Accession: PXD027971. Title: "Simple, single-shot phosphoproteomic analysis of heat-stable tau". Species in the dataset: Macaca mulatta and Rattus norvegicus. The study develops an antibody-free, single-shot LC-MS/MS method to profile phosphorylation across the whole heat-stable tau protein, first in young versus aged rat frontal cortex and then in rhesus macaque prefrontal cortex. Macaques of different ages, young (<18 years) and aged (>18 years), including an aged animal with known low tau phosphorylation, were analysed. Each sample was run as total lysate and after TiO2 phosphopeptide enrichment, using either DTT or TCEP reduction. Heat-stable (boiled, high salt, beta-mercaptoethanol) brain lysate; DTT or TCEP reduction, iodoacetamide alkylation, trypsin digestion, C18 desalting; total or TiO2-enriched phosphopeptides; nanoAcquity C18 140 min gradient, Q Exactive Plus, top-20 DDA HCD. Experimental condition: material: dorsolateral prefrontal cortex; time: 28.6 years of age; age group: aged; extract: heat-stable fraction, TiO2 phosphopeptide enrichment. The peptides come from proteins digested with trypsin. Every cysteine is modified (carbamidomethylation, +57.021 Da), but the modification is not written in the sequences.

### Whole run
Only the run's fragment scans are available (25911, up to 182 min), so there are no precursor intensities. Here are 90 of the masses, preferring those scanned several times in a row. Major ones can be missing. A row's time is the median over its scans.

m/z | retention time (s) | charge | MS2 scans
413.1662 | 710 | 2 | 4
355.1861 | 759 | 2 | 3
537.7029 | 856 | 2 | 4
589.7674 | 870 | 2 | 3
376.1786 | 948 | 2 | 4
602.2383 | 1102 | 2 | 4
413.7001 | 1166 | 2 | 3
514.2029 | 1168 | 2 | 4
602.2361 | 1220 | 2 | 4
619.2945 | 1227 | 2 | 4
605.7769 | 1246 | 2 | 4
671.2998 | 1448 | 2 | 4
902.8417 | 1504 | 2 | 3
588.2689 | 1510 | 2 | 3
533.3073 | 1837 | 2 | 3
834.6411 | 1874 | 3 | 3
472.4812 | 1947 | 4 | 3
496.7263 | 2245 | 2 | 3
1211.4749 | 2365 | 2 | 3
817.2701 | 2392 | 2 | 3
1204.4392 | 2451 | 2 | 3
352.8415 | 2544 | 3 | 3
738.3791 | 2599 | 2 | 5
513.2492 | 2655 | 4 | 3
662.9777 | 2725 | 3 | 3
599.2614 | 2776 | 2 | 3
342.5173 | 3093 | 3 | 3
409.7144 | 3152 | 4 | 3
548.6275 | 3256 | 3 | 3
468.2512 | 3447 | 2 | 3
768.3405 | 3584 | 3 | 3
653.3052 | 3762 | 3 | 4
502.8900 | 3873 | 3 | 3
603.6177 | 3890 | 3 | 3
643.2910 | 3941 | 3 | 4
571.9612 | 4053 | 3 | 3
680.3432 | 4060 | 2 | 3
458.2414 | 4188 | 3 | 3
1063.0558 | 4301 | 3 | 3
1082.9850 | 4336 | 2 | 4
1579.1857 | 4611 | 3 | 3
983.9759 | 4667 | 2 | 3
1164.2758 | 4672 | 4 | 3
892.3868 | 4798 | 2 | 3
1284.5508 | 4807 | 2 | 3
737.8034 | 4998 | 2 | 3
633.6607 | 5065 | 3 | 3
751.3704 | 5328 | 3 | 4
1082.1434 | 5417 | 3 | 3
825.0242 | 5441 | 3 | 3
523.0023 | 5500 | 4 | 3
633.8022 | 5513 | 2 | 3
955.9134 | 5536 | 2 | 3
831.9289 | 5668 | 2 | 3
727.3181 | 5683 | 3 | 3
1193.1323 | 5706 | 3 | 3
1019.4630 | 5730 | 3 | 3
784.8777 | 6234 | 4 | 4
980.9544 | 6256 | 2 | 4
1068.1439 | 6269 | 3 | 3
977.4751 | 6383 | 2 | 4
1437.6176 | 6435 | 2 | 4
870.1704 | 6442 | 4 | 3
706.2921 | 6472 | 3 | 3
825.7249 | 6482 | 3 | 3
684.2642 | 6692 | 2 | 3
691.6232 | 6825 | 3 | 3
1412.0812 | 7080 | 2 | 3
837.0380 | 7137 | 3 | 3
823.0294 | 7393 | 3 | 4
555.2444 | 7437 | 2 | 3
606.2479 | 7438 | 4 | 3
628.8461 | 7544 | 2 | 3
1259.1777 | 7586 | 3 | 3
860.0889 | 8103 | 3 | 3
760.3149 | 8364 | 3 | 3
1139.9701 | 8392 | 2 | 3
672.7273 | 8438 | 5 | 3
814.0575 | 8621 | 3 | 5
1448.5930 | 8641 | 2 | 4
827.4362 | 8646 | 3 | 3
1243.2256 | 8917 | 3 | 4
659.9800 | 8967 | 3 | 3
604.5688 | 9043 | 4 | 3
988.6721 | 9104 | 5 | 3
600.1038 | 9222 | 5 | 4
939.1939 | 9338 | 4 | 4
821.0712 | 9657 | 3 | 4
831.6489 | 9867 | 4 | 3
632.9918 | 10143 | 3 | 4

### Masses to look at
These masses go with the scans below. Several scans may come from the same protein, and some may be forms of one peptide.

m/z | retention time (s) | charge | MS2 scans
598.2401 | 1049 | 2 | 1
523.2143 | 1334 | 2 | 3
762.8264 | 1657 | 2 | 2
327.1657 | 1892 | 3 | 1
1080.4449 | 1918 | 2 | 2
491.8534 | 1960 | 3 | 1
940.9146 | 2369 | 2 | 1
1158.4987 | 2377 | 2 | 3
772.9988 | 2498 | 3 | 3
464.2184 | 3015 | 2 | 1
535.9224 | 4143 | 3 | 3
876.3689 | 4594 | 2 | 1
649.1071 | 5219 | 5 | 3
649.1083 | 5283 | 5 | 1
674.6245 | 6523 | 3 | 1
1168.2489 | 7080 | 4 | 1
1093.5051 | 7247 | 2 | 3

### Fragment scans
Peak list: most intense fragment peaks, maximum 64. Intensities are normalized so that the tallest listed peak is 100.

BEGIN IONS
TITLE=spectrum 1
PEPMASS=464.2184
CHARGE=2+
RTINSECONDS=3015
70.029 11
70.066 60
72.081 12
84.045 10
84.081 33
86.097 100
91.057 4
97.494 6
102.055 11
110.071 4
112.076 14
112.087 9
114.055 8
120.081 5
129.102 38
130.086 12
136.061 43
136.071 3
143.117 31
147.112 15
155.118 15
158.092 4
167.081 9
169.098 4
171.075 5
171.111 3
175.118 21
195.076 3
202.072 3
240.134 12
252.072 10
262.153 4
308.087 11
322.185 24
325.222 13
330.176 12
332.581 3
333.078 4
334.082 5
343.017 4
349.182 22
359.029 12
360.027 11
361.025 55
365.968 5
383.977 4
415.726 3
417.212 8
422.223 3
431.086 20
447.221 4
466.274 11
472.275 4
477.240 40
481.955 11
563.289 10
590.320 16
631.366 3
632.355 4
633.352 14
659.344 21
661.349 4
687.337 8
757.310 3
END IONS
Peptide call: GLS[Phospho]LQSSR (confident)
Source protein: Fasciculation and elongation protein zeta-1 (Fez1, P97577, Rattus norvegicus)
Labelled peaks:
175.118: y1 +R
262.153: y2 +S
349.182: y3 +S
477.240: y4 +Q
590.320: y5 +L
757.310: y6 +S[Phospho]
171.111: b2 +GL
158.092: y1-NH3
659.344: y6-H3PO4
330.176: y6-H3PO4(2+)
240.134: b3-H3PO4
143.117: a2
84.045: Q-NH3 immonium
86.097: L/I immonium
112.087: R-NH3 immonium

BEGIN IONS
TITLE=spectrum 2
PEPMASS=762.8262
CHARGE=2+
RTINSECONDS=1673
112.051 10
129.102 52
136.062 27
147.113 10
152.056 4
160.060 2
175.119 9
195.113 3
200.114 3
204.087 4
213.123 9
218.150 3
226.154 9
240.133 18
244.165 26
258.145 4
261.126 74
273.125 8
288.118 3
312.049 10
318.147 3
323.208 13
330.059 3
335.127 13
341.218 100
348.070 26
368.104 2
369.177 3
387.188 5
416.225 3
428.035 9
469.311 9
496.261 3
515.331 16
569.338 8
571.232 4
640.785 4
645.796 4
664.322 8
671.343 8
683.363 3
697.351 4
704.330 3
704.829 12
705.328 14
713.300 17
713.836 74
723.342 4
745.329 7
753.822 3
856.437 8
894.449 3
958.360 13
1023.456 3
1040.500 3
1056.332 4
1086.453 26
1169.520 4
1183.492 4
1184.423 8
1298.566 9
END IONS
Peptide call: KEES[Phospho]DEEEKPPK (confident)
Source protein: Tankyrase 1-binding protein C-terminal domain-containing protein (EGK_02883, G7N3G3)
Labelled peaks:
147.113: y1 +K
244.165: y2 +P
341.218: y3 +P
469.311: y4 +K
856.437: y7 +EEE
258.145: b2 +KE
387.188: b3 +E
1056.332: b8
1184.423: b9 +K
129.102: y1-H2O
226.154: y2-H2O
323.208: y3-H2O
1040.500: y9-H3PO4
1169.520: y10-H3PO4
1298.566: y11-H3PO4
240.133: b2-H2O
369.177: b3-H2O
571.232: b5-H3PO4
958.360: b8-H3PO4
1086.453: b9-H3PO4
640.785: b11-H3PO4(2+)
713.836: parent-H3PO4(2+)
753.822: parent-H2O(2+)
195.113: int(PP)

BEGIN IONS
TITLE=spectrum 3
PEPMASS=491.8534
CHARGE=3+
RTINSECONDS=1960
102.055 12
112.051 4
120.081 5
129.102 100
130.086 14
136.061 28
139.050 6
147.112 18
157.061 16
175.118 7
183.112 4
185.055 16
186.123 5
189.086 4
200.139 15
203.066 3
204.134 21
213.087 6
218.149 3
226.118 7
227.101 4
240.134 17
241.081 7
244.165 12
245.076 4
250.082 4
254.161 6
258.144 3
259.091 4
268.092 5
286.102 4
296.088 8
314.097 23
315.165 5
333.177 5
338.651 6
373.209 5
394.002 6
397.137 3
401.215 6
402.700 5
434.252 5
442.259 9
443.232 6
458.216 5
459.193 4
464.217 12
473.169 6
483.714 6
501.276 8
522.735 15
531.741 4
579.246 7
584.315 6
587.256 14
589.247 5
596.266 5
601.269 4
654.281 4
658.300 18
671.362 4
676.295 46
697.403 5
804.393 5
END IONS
Peptide call: S[Phospho]DEEEKPDMEGK (confident)
Source protein: Transcription elongation factor A like 6 (TCEAL6, F6V1R2)
Labelled peaks:
147.112: y1 +K
204.134: y2 +G
333.177: y3 +E
464.217: y4 +M
579.246: y5 +D
676.295: y6 +P
338.651: y6(2+)
804.393: y7 +K
402.700: y7(2+)
531.741: y9(2+) +EE
596.266: y10(2+) +E
129.102: y1-H2O
130.086: y1-NH3
186.123: y2-H2O
315.165: y3-H2O
458.216: y8-H2O(2+)
522.735: y9-H2O(2+)
587.256: y10-H2O(2+)
185.055: b2-H3PO4
314.097: b3-H3PO4
459.193: parent-H3PO4(3+)
473.169: int(PDME)
102.055: E immonium

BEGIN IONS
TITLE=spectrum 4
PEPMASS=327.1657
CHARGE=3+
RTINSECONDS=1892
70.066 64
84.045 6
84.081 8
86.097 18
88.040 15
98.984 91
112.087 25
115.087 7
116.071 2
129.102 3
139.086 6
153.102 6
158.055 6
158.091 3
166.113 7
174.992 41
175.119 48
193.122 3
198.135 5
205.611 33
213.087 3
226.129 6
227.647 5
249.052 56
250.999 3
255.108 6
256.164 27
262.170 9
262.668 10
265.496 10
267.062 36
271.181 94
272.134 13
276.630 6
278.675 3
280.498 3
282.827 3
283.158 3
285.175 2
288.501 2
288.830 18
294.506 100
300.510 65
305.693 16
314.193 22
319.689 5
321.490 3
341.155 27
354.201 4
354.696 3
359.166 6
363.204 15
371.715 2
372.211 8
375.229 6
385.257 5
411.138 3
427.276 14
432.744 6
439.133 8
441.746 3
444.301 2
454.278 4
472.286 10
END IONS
Peptide call: DRS[Phospho]PLRR (confident)
Source protein: RNA-binding protein 14 (LOC106992427, G7NC47)
Labelled peaks:
175.119: y1 +R
166.113: y2(2+) +R
444.301: y3 +L
271.181: y4(2+) +P
272.134: b2 +DR
439.133: b3 +S[Phospho]
158.091: y1-NH3
314.193: y2-NH3
427.276: y3-NH3
262.668: y4-NH3(2+)
305.693: y5-H3PO4(2+)
255.108: b2-NH3
341.155: b3-H3PO4
354.201: b6-H3PO4(2+)
88.040: a1
411.138: a3
294.506: parent-H3PO4(3+)
321.490: parent-NH3(3+)
70.066: P immonium
86.097: L/I immonium
112.087: R-NH3 immonium

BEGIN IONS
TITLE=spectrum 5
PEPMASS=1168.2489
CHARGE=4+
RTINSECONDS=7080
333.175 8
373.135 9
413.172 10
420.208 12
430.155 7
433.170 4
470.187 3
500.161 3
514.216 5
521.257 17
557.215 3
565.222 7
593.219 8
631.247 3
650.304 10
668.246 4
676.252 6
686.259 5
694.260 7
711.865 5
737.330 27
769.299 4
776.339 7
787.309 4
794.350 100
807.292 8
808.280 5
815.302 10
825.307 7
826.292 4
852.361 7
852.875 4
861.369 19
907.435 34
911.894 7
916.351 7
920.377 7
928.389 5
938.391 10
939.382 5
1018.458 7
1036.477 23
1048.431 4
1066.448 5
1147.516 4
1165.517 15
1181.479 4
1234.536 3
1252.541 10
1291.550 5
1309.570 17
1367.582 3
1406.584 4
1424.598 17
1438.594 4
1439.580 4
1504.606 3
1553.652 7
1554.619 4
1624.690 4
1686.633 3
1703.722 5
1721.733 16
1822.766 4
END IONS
Peptide call: unidentified

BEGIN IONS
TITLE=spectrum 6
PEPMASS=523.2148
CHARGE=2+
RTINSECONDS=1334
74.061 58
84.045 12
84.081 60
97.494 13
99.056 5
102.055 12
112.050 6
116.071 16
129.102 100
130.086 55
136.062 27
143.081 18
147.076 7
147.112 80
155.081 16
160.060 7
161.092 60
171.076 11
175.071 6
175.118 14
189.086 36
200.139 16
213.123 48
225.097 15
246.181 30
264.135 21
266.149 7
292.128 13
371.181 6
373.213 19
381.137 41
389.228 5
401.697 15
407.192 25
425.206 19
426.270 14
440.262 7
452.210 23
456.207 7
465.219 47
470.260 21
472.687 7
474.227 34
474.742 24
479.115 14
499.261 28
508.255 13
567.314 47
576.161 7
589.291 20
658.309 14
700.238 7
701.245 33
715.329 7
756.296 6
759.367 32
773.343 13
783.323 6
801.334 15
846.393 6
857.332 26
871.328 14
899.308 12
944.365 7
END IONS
Peptide call: TSTES[Phospho]STPR (tentative); TSTESS[Phospho]TPR (doubtful)
The site of the modification is ambiguous.
Source protein: Rho guanine nucleotide exchange factor 12 (ARHGEF12, A0A1D5R2Y9)
Labelled peaks under the best match:
175.118: y1 +R
373.213: y3 +TP
756.296: y6 +ES[Phospho]S
857.332: y7 +T
944.365: y8 +S
472.687: y8(2+)
189.086: b2 +TS
658.309: y6-H3PO4
759.367: y7-H3PO4
846.393: y8-H3PO4
171.076: b2-H2O
74.061: a1
161.092: a2
474.227: parent-H3PO4(2+)
84.045: E-H2O immonium
102.055: E immonium

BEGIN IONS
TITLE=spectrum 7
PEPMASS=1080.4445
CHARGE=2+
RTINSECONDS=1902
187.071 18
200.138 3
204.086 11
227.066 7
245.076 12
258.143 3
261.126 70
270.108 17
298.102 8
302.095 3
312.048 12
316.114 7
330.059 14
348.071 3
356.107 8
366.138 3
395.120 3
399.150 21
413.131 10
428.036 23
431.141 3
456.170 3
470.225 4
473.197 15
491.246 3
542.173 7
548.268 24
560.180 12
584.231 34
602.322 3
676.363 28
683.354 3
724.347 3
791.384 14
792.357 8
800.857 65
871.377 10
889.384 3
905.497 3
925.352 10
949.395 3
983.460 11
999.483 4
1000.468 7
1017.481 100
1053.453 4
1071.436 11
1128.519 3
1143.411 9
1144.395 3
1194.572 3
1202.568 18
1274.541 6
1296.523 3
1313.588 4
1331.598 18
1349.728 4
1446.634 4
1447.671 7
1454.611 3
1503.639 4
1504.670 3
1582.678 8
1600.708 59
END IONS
Peptide call: EDEGEPGDEGQPEDKGSQEK (confident)
Source protein: Transcription elongation factor A like 6 (TCEAL6, F6V1R2)
Labelled peaks:
491.246: y4
548.268: y5 +G
676.363: y6 +K
791.384: y7 +D
1017.481: y9 +PE
1202.568: y11 +GQ
1331.598: y12 +E
1446.634: y13 +D
1503.639: y14 +G
1600.708: y15 +P
800.857: y15(2+)
245.076: b2 +ED
431.141: b4 +EG
560.180: b5 +E
1143.411: b11
258.143: y2-H2O
999.483: y9-H2O
1000.468: y9-NH3
1128.519: y10-NH3
1313.588: y12-H2O
1582.678: y15-H2O
792.357: y15-NH3(2+)
949.395: y18-H2O(2+)
227.066: b2-H2O
356.107: b3-H2O
413.131: b4-H2O
542.173: b5-H2O
1071.436: parent-H2O(2+)
187.071: int(EG)
270.108: int(PGD)
298.102: int(EGE-H2O)
316.114: int(EGE)
399.150: int(EPGD)
456.170: int(PGDEG)
470.225: int(PEDK)
584.231: int(PGDEGQ)

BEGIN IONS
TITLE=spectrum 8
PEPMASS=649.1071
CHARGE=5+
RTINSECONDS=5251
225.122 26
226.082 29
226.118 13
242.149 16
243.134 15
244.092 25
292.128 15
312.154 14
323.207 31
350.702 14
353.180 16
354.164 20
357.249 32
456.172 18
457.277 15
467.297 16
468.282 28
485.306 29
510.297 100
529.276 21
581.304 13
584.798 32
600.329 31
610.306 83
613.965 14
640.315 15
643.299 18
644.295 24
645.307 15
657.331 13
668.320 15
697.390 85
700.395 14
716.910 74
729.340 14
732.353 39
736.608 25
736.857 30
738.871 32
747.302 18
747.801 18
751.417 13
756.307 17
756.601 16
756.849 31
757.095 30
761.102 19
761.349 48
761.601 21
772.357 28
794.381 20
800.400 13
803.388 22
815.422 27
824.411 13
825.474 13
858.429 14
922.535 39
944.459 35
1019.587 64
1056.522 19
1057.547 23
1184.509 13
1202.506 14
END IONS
Peptide call: not identified

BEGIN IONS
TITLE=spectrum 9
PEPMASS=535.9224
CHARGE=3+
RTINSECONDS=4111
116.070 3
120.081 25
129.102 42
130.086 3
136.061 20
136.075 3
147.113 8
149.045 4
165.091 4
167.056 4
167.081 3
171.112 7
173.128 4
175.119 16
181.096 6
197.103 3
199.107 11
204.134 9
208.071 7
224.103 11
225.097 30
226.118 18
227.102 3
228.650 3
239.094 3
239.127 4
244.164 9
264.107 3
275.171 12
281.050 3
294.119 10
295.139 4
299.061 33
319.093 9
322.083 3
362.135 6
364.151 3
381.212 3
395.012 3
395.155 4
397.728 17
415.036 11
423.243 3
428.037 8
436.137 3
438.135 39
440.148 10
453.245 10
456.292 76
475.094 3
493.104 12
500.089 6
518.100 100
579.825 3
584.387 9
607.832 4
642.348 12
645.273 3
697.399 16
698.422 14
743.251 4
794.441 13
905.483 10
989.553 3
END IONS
Peptide call: SHS[Phospho]GPAGSFNKPAIR (confident)
Source protein: ERBB receptor feedback inhibitor 1 (Errfi1, P05432, Rattus norvegicus)
Labelled peaks:
175.119: y1 +R
456.292: y4 +PAI
228.650: y4(2+)
584.387: y5 +K
989.553: y9
607.832: y12(2+) +GPA
225.097: b2 +SH
642.348: y13-H3PO4(2+)
294.119: b3-H3PO4
743.251: b8-H2O
197.103: a2
226.118: int(GPA)
120.081: F immonium

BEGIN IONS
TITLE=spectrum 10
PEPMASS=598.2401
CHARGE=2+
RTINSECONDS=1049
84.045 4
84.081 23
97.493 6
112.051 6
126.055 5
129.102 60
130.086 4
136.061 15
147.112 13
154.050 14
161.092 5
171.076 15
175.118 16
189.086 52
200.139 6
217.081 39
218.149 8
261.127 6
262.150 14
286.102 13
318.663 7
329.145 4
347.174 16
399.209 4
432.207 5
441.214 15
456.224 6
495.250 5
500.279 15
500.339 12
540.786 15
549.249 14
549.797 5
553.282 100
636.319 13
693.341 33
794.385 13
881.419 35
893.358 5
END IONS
Peptide call: SESTGT[Phospho]PGHSR (confident)
Source protein: Oxidation resistance protein 1 (OXR1, A0A5F7ZXG1)
Labelled peaks:
175.118: y1 +R
262.150: y2 +S
399.209: y3 +H
553.282: y5 +PG
217.081: b2 +SE
636.319: y6-H3PO4
318.663: y6-H3PO4(2+)
693.341: y7-H3PO4
347.174: y7-H3PO4(2+)
794.385: y8-H3PO4
881.419: y9-H3PO4
441.214: y9-H3PO4(2+)
286.102: b3-H2O
189.086: a2
549.249: parent-H3PO4(2+)
84.045: E-H2O immonium

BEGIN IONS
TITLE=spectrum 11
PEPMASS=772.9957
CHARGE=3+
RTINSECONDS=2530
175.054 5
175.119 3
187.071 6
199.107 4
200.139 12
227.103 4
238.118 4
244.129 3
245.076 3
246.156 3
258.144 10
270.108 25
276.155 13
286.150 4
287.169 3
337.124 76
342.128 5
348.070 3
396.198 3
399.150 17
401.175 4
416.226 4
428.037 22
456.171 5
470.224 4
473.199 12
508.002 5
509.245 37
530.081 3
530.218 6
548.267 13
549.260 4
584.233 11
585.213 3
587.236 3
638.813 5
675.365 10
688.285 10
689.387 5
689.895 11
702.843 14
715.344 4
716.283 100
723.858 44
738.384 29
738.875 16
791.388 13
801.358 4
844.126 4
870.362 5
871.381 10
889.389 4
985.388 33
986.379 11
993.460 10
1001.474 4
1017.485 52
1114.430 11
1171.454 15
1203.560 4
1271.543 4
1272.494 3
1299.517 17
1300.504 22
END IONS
Compared with scan 7, this peptide measures about 157.09 Da heavier. Recurring here: that scan's y5, y7 and y9. Moved by the same mass: scan 7's b11 to 1300.504 (b12 here).
Peptide call: REDEGEPGDEGQ[Deamidated]PEDKGSQEK (fairly confident); REDEGEPGDEGQPEDKGSQEK selected as M+1 (doubtful)
A deamidated peptide is hard to tell from a heavier isotope of the unmodified one.
Source protein: Transcription elongation factor A like 6 (TCEAL6, F6V1R2)
Labelled peaks under the best match:
276.155: y2 +EK
548.267: y5 +GSQ
791.388: y7 +DK
396.198: y7(2+)
1017.485: y9 +PE
509.245: y9(2+)
1203.560: y11 +GQ[Deamidated]
801.358: y15(2+)
286.150: b2 +RE
401.175: b3 +D
530.218: b4 +E
587.236: b5 +G
716.283: b6 +E
870.362: b8 +PG
985.388: b9 +D
1114.430: b10 +E
1171.454: b11 +G
1300.504: b12 +Q[Deamidated]
258.144: y2-H2O
688.285: a6
1272.494: a12
187.071: int(EG)
199.107: int(EP-CO)
227.103: int(EP)
244.129: int(DK)
245.076: int(ED)
270.108: int(PGD)
342.128: int(PED)
399.150: int(EPGD)
456.171: int(PGDEG)
470.224: int(PEDK)
585.213: int(PGDEGQ[Deamidated])

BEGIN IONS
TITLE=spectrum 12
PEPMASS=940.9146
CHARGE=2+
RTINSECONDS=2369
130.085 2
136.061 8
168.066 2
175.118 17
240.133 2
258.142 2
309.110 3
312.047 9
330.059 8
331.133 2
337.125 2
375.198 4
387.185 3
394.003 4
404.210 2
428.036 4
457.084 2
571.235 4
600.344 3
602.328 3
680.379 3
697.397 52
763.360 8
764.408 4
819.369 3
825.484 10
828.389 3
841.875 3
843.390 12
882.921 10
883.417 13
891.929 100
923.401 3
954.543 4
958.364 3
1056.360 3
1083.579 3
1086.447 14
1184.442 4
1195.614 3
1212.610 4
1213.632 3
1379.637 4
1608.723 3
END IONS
Compared with scan 2, the neutral mass is about 356.18 Da heavier. Shared peaks include scan 2's b2, b3 and b9. Shifted by that mass: scan 2's y2 to 600.344 (y5 here), y3 to 697.397 (y6 here), y4 to 825.484 (y7 here), y7 to 1212.610 (y10 here).
Peptide call: KEES[Phospho]DEEEKPPKAER (confident)
Source protein: Tankyrase 1-binding protein C-terminal domain-containing protein (EGK_02883, G7N3G3)
Labelled peaks:
175.118: y1 +R
375.198: y3 +AE
600.344: y5 +PK
697.397: y6 +P
825.484: y7 +K
954.543: y8 +E
1083.579: y9 +E
1212.610: y10 +E
258.142: b2 +KE
387.185: b3 +E
1056.360: b8
1184.442: b9 +K
680.379: y6-NH3
1195.614: y10-NH3
763.360: y13-H3PO4(2+)
240.133: b2-H2O
571.235: b5-H3PO4
958.364: b8-H3PO4
1086.447: b9-H3PO4
1608.723: b14-H3PO4
891.929: parent-H3PO4(2+)

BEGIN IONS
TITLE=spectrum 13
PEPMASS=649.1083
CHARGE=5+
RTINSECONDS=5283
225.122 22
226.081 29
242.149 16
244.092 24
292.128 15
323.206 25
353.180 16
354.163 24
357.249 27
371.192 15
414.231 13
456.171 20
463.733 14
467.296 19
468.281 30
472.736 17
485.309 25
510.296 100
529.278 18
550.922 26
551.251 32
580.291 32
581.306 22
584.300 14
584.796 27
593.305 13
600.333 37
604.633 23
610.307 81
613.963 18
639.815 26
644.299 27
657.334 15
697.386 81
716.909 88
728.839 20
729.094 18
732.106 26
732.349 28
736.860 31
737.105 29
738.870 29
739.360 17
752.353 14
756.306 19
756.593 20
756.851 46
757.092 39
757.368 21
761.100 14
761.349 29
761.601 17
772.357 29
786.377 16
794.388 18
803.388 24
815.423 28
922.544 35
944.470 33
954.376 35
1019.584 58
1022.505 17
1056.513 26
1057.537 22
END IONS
Peptide call: none found

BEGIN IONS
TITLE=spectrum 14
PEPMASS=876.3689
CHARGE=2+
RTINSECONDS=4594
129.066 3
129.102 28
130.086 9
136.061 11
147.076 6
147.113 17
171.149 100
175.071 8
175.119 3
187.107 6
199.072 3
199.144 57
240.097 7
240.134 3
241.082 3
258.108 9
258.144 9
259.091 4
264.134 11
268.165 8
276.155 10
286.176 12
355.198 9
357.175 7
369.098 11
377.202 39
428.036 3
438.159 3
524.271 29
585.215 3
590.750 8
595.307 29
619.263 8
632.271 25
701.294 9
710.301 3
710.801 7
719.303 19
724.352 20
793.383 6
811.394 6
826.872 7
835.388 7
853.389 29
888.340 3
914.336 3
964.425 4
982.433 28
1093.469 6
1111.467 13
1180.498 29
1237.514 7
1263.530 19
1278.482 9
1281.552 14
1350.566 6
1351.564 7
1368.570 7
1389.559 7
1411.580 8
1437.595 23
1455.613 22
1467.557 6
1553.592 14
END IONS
Peptide call: VVSSTS[Phospho]EEEEAFTEK (confident)
Source protein: Oxidation resistance protein 1 (OXR1, A0A5F7ZXG1)
Labelled peaks:
147.113: y1 +K
276.155: y2 +E
377.202: y3 +T
524.271: y4 +F
595.307: y5 +A
724.352: y6 +E
853.389: y7 +E
982.433: y8 +E
1111.467: y9 +E
1278.482: y10 +S[Phospho]
1553.592: y13 +SST
199.144: b2 +VV
286.176: b3 +S
129.102: y1-H2O
130.086: y1-NH3
258.144: y2-H2O
835.388: y7-H2O
964.425: y8-H2O
1093.469: y9-H2O
1180.498: y10-H3PO4
590.750: y10-H3PO4(2+)
1281.552: y11-H3PO4
1368.570: y12-H3PO4
1455.613: y13-H3PO4
268.165: b3-H2O
355.198: b4-H2O
171.149: a2
147.076: int(SS-CO)
175.071: int(SS)
187.107: int(VS)
241.082: int(EE-H2O)
259.091: int(EE)

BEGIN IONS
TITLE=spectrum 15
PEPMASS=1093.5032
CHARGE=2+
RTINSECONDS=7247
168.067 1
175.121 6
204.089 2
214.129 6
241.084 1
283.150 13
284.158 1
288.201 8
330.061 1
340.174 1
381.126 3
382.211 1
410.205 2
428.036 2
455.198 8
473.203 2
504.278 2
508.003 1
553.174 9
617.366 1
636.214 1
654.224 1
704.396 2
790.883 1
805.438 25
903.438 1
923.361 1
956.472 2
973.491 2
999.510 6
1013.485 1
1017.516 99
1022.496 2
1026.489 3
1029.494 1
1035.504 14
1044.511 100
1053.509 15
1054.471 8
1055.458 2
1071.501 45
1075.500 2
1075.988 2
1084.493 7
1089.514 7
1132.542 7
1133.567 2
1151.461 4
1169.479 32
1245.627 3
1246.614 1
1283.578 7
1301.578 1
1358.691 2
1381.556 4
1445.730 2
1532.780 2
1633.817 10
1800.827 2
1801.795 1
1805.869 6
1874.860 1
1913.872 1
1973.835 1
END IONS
Peptide call: RGS[Phospho]GDTSSLIDPDTSLSELR (confident)
Source protein: Leucine-rich repeat flightless-interacting protein 2 (EGK_11804, A0A8J8XWJ0)
Labelled peaks:
288.201: y2 +LR
504.278: y4 +SE
704.396: y6 +SL
805.438: y7 +T
1017.516: y9 +PD
1132.542: y10 +D
1245.627: y11 +I
1445.730: y13 +SL
1532.780: y14 +S
1633.817: y15 +T
1805.869: y17 +GD
903.438: y17(2+)
214.129: b2 +RG
381.126: b3 +S[Phospho]
553.174: b5 +GD
654.224: b6 +T
1169.479: b11
1381.556: b13 +PD
999.510: y9-H2O
283.150: b3-H3PO4
340.174: b4-H3PO4
455.198: b5-H3PO4
636.214: b6-H2O
923.361: b9-H2O
956.472: b10-H3PO4
1071.501: b11-H3PO4
1151.461: b11-H2O
1283.578: b13-H3PO4
1800.827: b18-H3PO4
1044.511: parent-H3PO4(2+)
1084.493: parent-H2O(2+)

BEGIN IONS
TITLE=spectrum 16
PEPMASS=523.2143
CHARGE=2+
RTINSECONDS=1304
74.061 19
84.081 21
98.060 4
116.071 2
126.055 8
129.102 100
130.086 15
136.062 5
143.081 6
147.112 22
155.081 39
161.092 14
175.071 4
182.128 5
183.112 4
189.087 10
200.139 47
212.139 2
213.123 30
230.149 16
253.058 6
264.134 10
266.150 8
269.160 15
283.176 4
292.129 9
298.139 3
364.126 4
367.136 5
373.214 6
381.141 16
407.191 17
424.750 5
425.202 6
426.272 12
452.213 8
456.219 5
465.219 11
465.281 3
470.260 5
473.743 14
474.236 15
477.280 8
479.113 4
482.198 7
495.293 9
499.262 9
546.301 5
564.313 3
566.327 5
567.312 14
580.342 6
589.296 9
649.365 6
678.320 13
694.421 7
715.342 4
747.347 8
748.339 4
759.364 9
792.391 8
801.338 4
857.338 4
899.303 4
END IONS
Peptide call: TST[Phospho]ESSTPR (doubtful); TSTES[Phospho]STPR (doubtful); TSTESS[Phospho]TPR (doubtful)
The site of the modification is ambiguous.
Source protein: Rho guanine nucleotide exchange factor 12 (ARHGEF12, A0A1D5R2Y9), if the peptide is right
Labelled peaks under the best match:
373.214: y3 +TPR
857.338: y7
189.087: b2 +TS
759.364: y7-H3PO4
74.061: a1
161.092: a2

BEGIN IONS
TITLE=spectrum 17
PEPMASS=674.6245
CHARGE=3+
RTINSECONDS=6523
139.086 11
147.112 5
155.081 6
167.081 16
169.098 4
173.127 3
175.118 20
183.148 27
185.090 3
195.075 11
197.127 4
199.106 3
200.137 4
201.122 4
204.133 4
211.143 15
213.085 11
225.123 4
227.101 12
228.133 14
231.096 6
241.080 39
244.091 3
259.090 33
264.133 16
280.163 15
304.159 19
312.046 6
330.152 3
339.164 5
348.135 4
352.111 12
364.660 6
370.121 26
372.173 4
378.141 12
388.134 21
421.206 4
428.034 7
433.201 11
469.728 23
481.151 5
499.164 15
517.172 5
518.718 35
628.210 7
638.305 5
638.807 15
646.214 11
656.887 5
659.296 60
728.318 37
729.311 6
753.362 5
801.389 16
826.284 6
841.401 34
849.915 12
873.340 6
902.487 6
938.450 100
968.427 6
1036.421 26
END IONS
Peptide call: EEEEELNLPIS[Phospho]PEEER (confident)
Source protein: Tight junction associated protein 1 (TJAP1, A0A5F7ZSX0)
Labelled peaks:
175.118: y1 +R
304.159: y2 +E
433.201: y3 +E
659.296: y5 +PE
330.152: y5(2+)
826.284: y6 +S[Phospho]
1036.421: y8 +PI
518.718: y8(2+)
259.090: b2 +EE
388.134: b3 +E
517.172: b4 +E
646.214: b5 +E
873.340: b7 +LN
728.318: y6-H3PO4
364.660: y6-H3PO4(2+)
841.401: y7-H3PO4
421.206: y7-H3PO4(2+)
938.450: y8-H3PO4
469.728: y8-H3PO4(2+)
241.080: b2-H2O
370.121: b3-H2O
499.164: b4-H2O
628.210: b5-H2O
968.427: b8-H2O
231.096: a2
183.148: int(LP-CO)
199.106: int(PE-CO)
200.137: int(LN-CO)
211.143: int(LP)
227.101: int(PE)
228.133: int(LN)
372.173: int(EEL)
378.141: int(PIS[Phospho])

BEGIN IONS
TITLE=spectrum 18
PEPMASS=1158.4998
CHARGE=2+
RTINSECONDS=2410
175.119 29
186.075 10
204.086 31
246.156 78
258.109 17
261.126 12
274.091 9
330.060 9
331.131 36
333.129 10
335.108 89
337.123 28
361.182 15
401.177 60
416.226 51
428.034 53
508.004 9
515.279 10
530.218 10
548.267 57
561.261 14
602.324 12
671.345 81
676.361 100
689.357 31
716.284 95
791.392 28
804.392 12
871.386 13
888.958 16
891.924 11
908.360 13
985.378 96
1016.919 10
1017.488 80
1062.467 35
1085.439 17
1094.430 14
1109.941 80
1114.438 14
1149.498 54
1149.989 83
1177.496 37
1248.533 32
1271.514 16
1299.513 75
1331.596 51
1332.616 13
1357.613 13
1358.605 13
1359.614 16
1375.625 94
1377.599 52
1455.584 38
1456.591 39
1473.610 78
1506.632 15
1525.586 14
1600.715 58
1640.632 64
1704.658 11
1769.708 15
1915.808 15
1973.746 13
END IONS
Relative to scan 11, the neutral mass is about 0.98 Da lighter. Recurring here: that scan's b3, b4, b6, b9, b10, y5, y7 and y9. Moved by the same mass: scan 11's b12 to 1299.513.
Peptide call: REDEGEPGDEGQPEDKGSQEK (confident)
Source protein: Transcription elongation factor A like 6 (TCEAL6, F6V1R2)
Labelled peaks:
548.267: y5
676.361: y6 +K
791.392: y7 +D
1017.488: y9 +PE
1331.596: y12 +EGQ
1600.715: y15 +PGD
1915.808: y18 +EGE
401.177: b3 +RED
530.218: b4 +E
716.284: b6 +GE
985.378: b9 +PGD
1114.438: b10 +E
1299.513: b12 +GQ
1525.586: b14 +PE
1640.632: b15 +D
1085.439: b20(2+)
1271.514: a12
1149.498: parent-H2O(2+)
1149.989: parent-NH3(2+)
258.109: int(QE)

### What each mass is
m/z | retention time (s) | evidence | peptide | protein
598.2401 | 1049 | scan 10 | SESTGT[Phospho]PGHSR | OXR1
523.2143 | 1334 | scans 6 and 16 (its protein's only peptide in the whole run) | TSTES[Phospho]STPR (site uncertain) | ARHGEF12 (rests on one peptide)
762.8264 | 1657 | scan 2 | KEES[Phospho]DEEEKPPK | Tankyrase 1-binding protein C-terminal domain-containing protein (G7N3G3)
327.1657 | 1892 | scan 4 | DRS[Phospho]PLRR | RNA-binding protein 14 (G7NC47)
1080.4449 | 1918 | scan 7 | EDEGEPGDEGQPEDKGSQEK | TCEAL6
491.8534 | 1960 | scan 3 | S[Phospho]DEEEKPDMEGK | TCEAL6
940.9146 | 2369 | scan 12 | KEES[Phospho]DEEEKPPKAER | Tankyrase 1-binding protein C-terminal domain-containing protein (G7N3G3)
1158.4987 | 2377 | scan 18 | REDEGEPGDEGQPEDKGSQEK | TCEAL6
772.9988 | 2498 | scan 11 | REDEGEPGDEGQ[Deamidated]PEDKGSQEK | TCEAL6
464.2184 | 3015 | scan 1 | GLS[Phospho]LQSSR | Fez1
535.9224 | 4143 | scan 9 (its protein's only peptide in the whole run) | SHS[Phospho]GPAGSFNKPAIR | Errfi1 (rests on one peptide)
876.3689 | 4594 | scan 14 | VVSSTS[Phospho]EEEEAFTEK | OXR1
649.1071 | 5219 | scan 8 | unknown | -
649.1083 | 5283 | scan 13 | unknown | -
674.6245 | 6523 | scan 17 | EEEEELNLPIS[Phospho]PEEER | TJAP1
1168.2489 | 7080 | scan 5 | unknown | -
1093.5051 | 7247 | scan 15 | RGS[Phospho]GDTSSLIDPDTSLSELR | Leucine-rich repeat flightless-interacting protein 2 (A0A8J8XWJ0)

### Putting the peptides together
- Scans 2 and 12: 2 peptides of Tankyrase 1-binding protein C-terminal domain-containing protein (EGK_02883, G7N3G3). These scans cover residues 1700-1714 of its 1808 residues.
- Scans 3, 7, 11 and 18: 3 peptides of Transcription elongation factor A like 6 (TCEAL6, F6V1R2). These scans cover residues 30-41 and 48-68 of its 200 residues.
- Scans 10 and 14: 2 peptides of Oxidation resistance protein 1 (OXR1, A0A5F7ZXG1). These scans cover residues 199-213 and 386-396 of its 874 residues.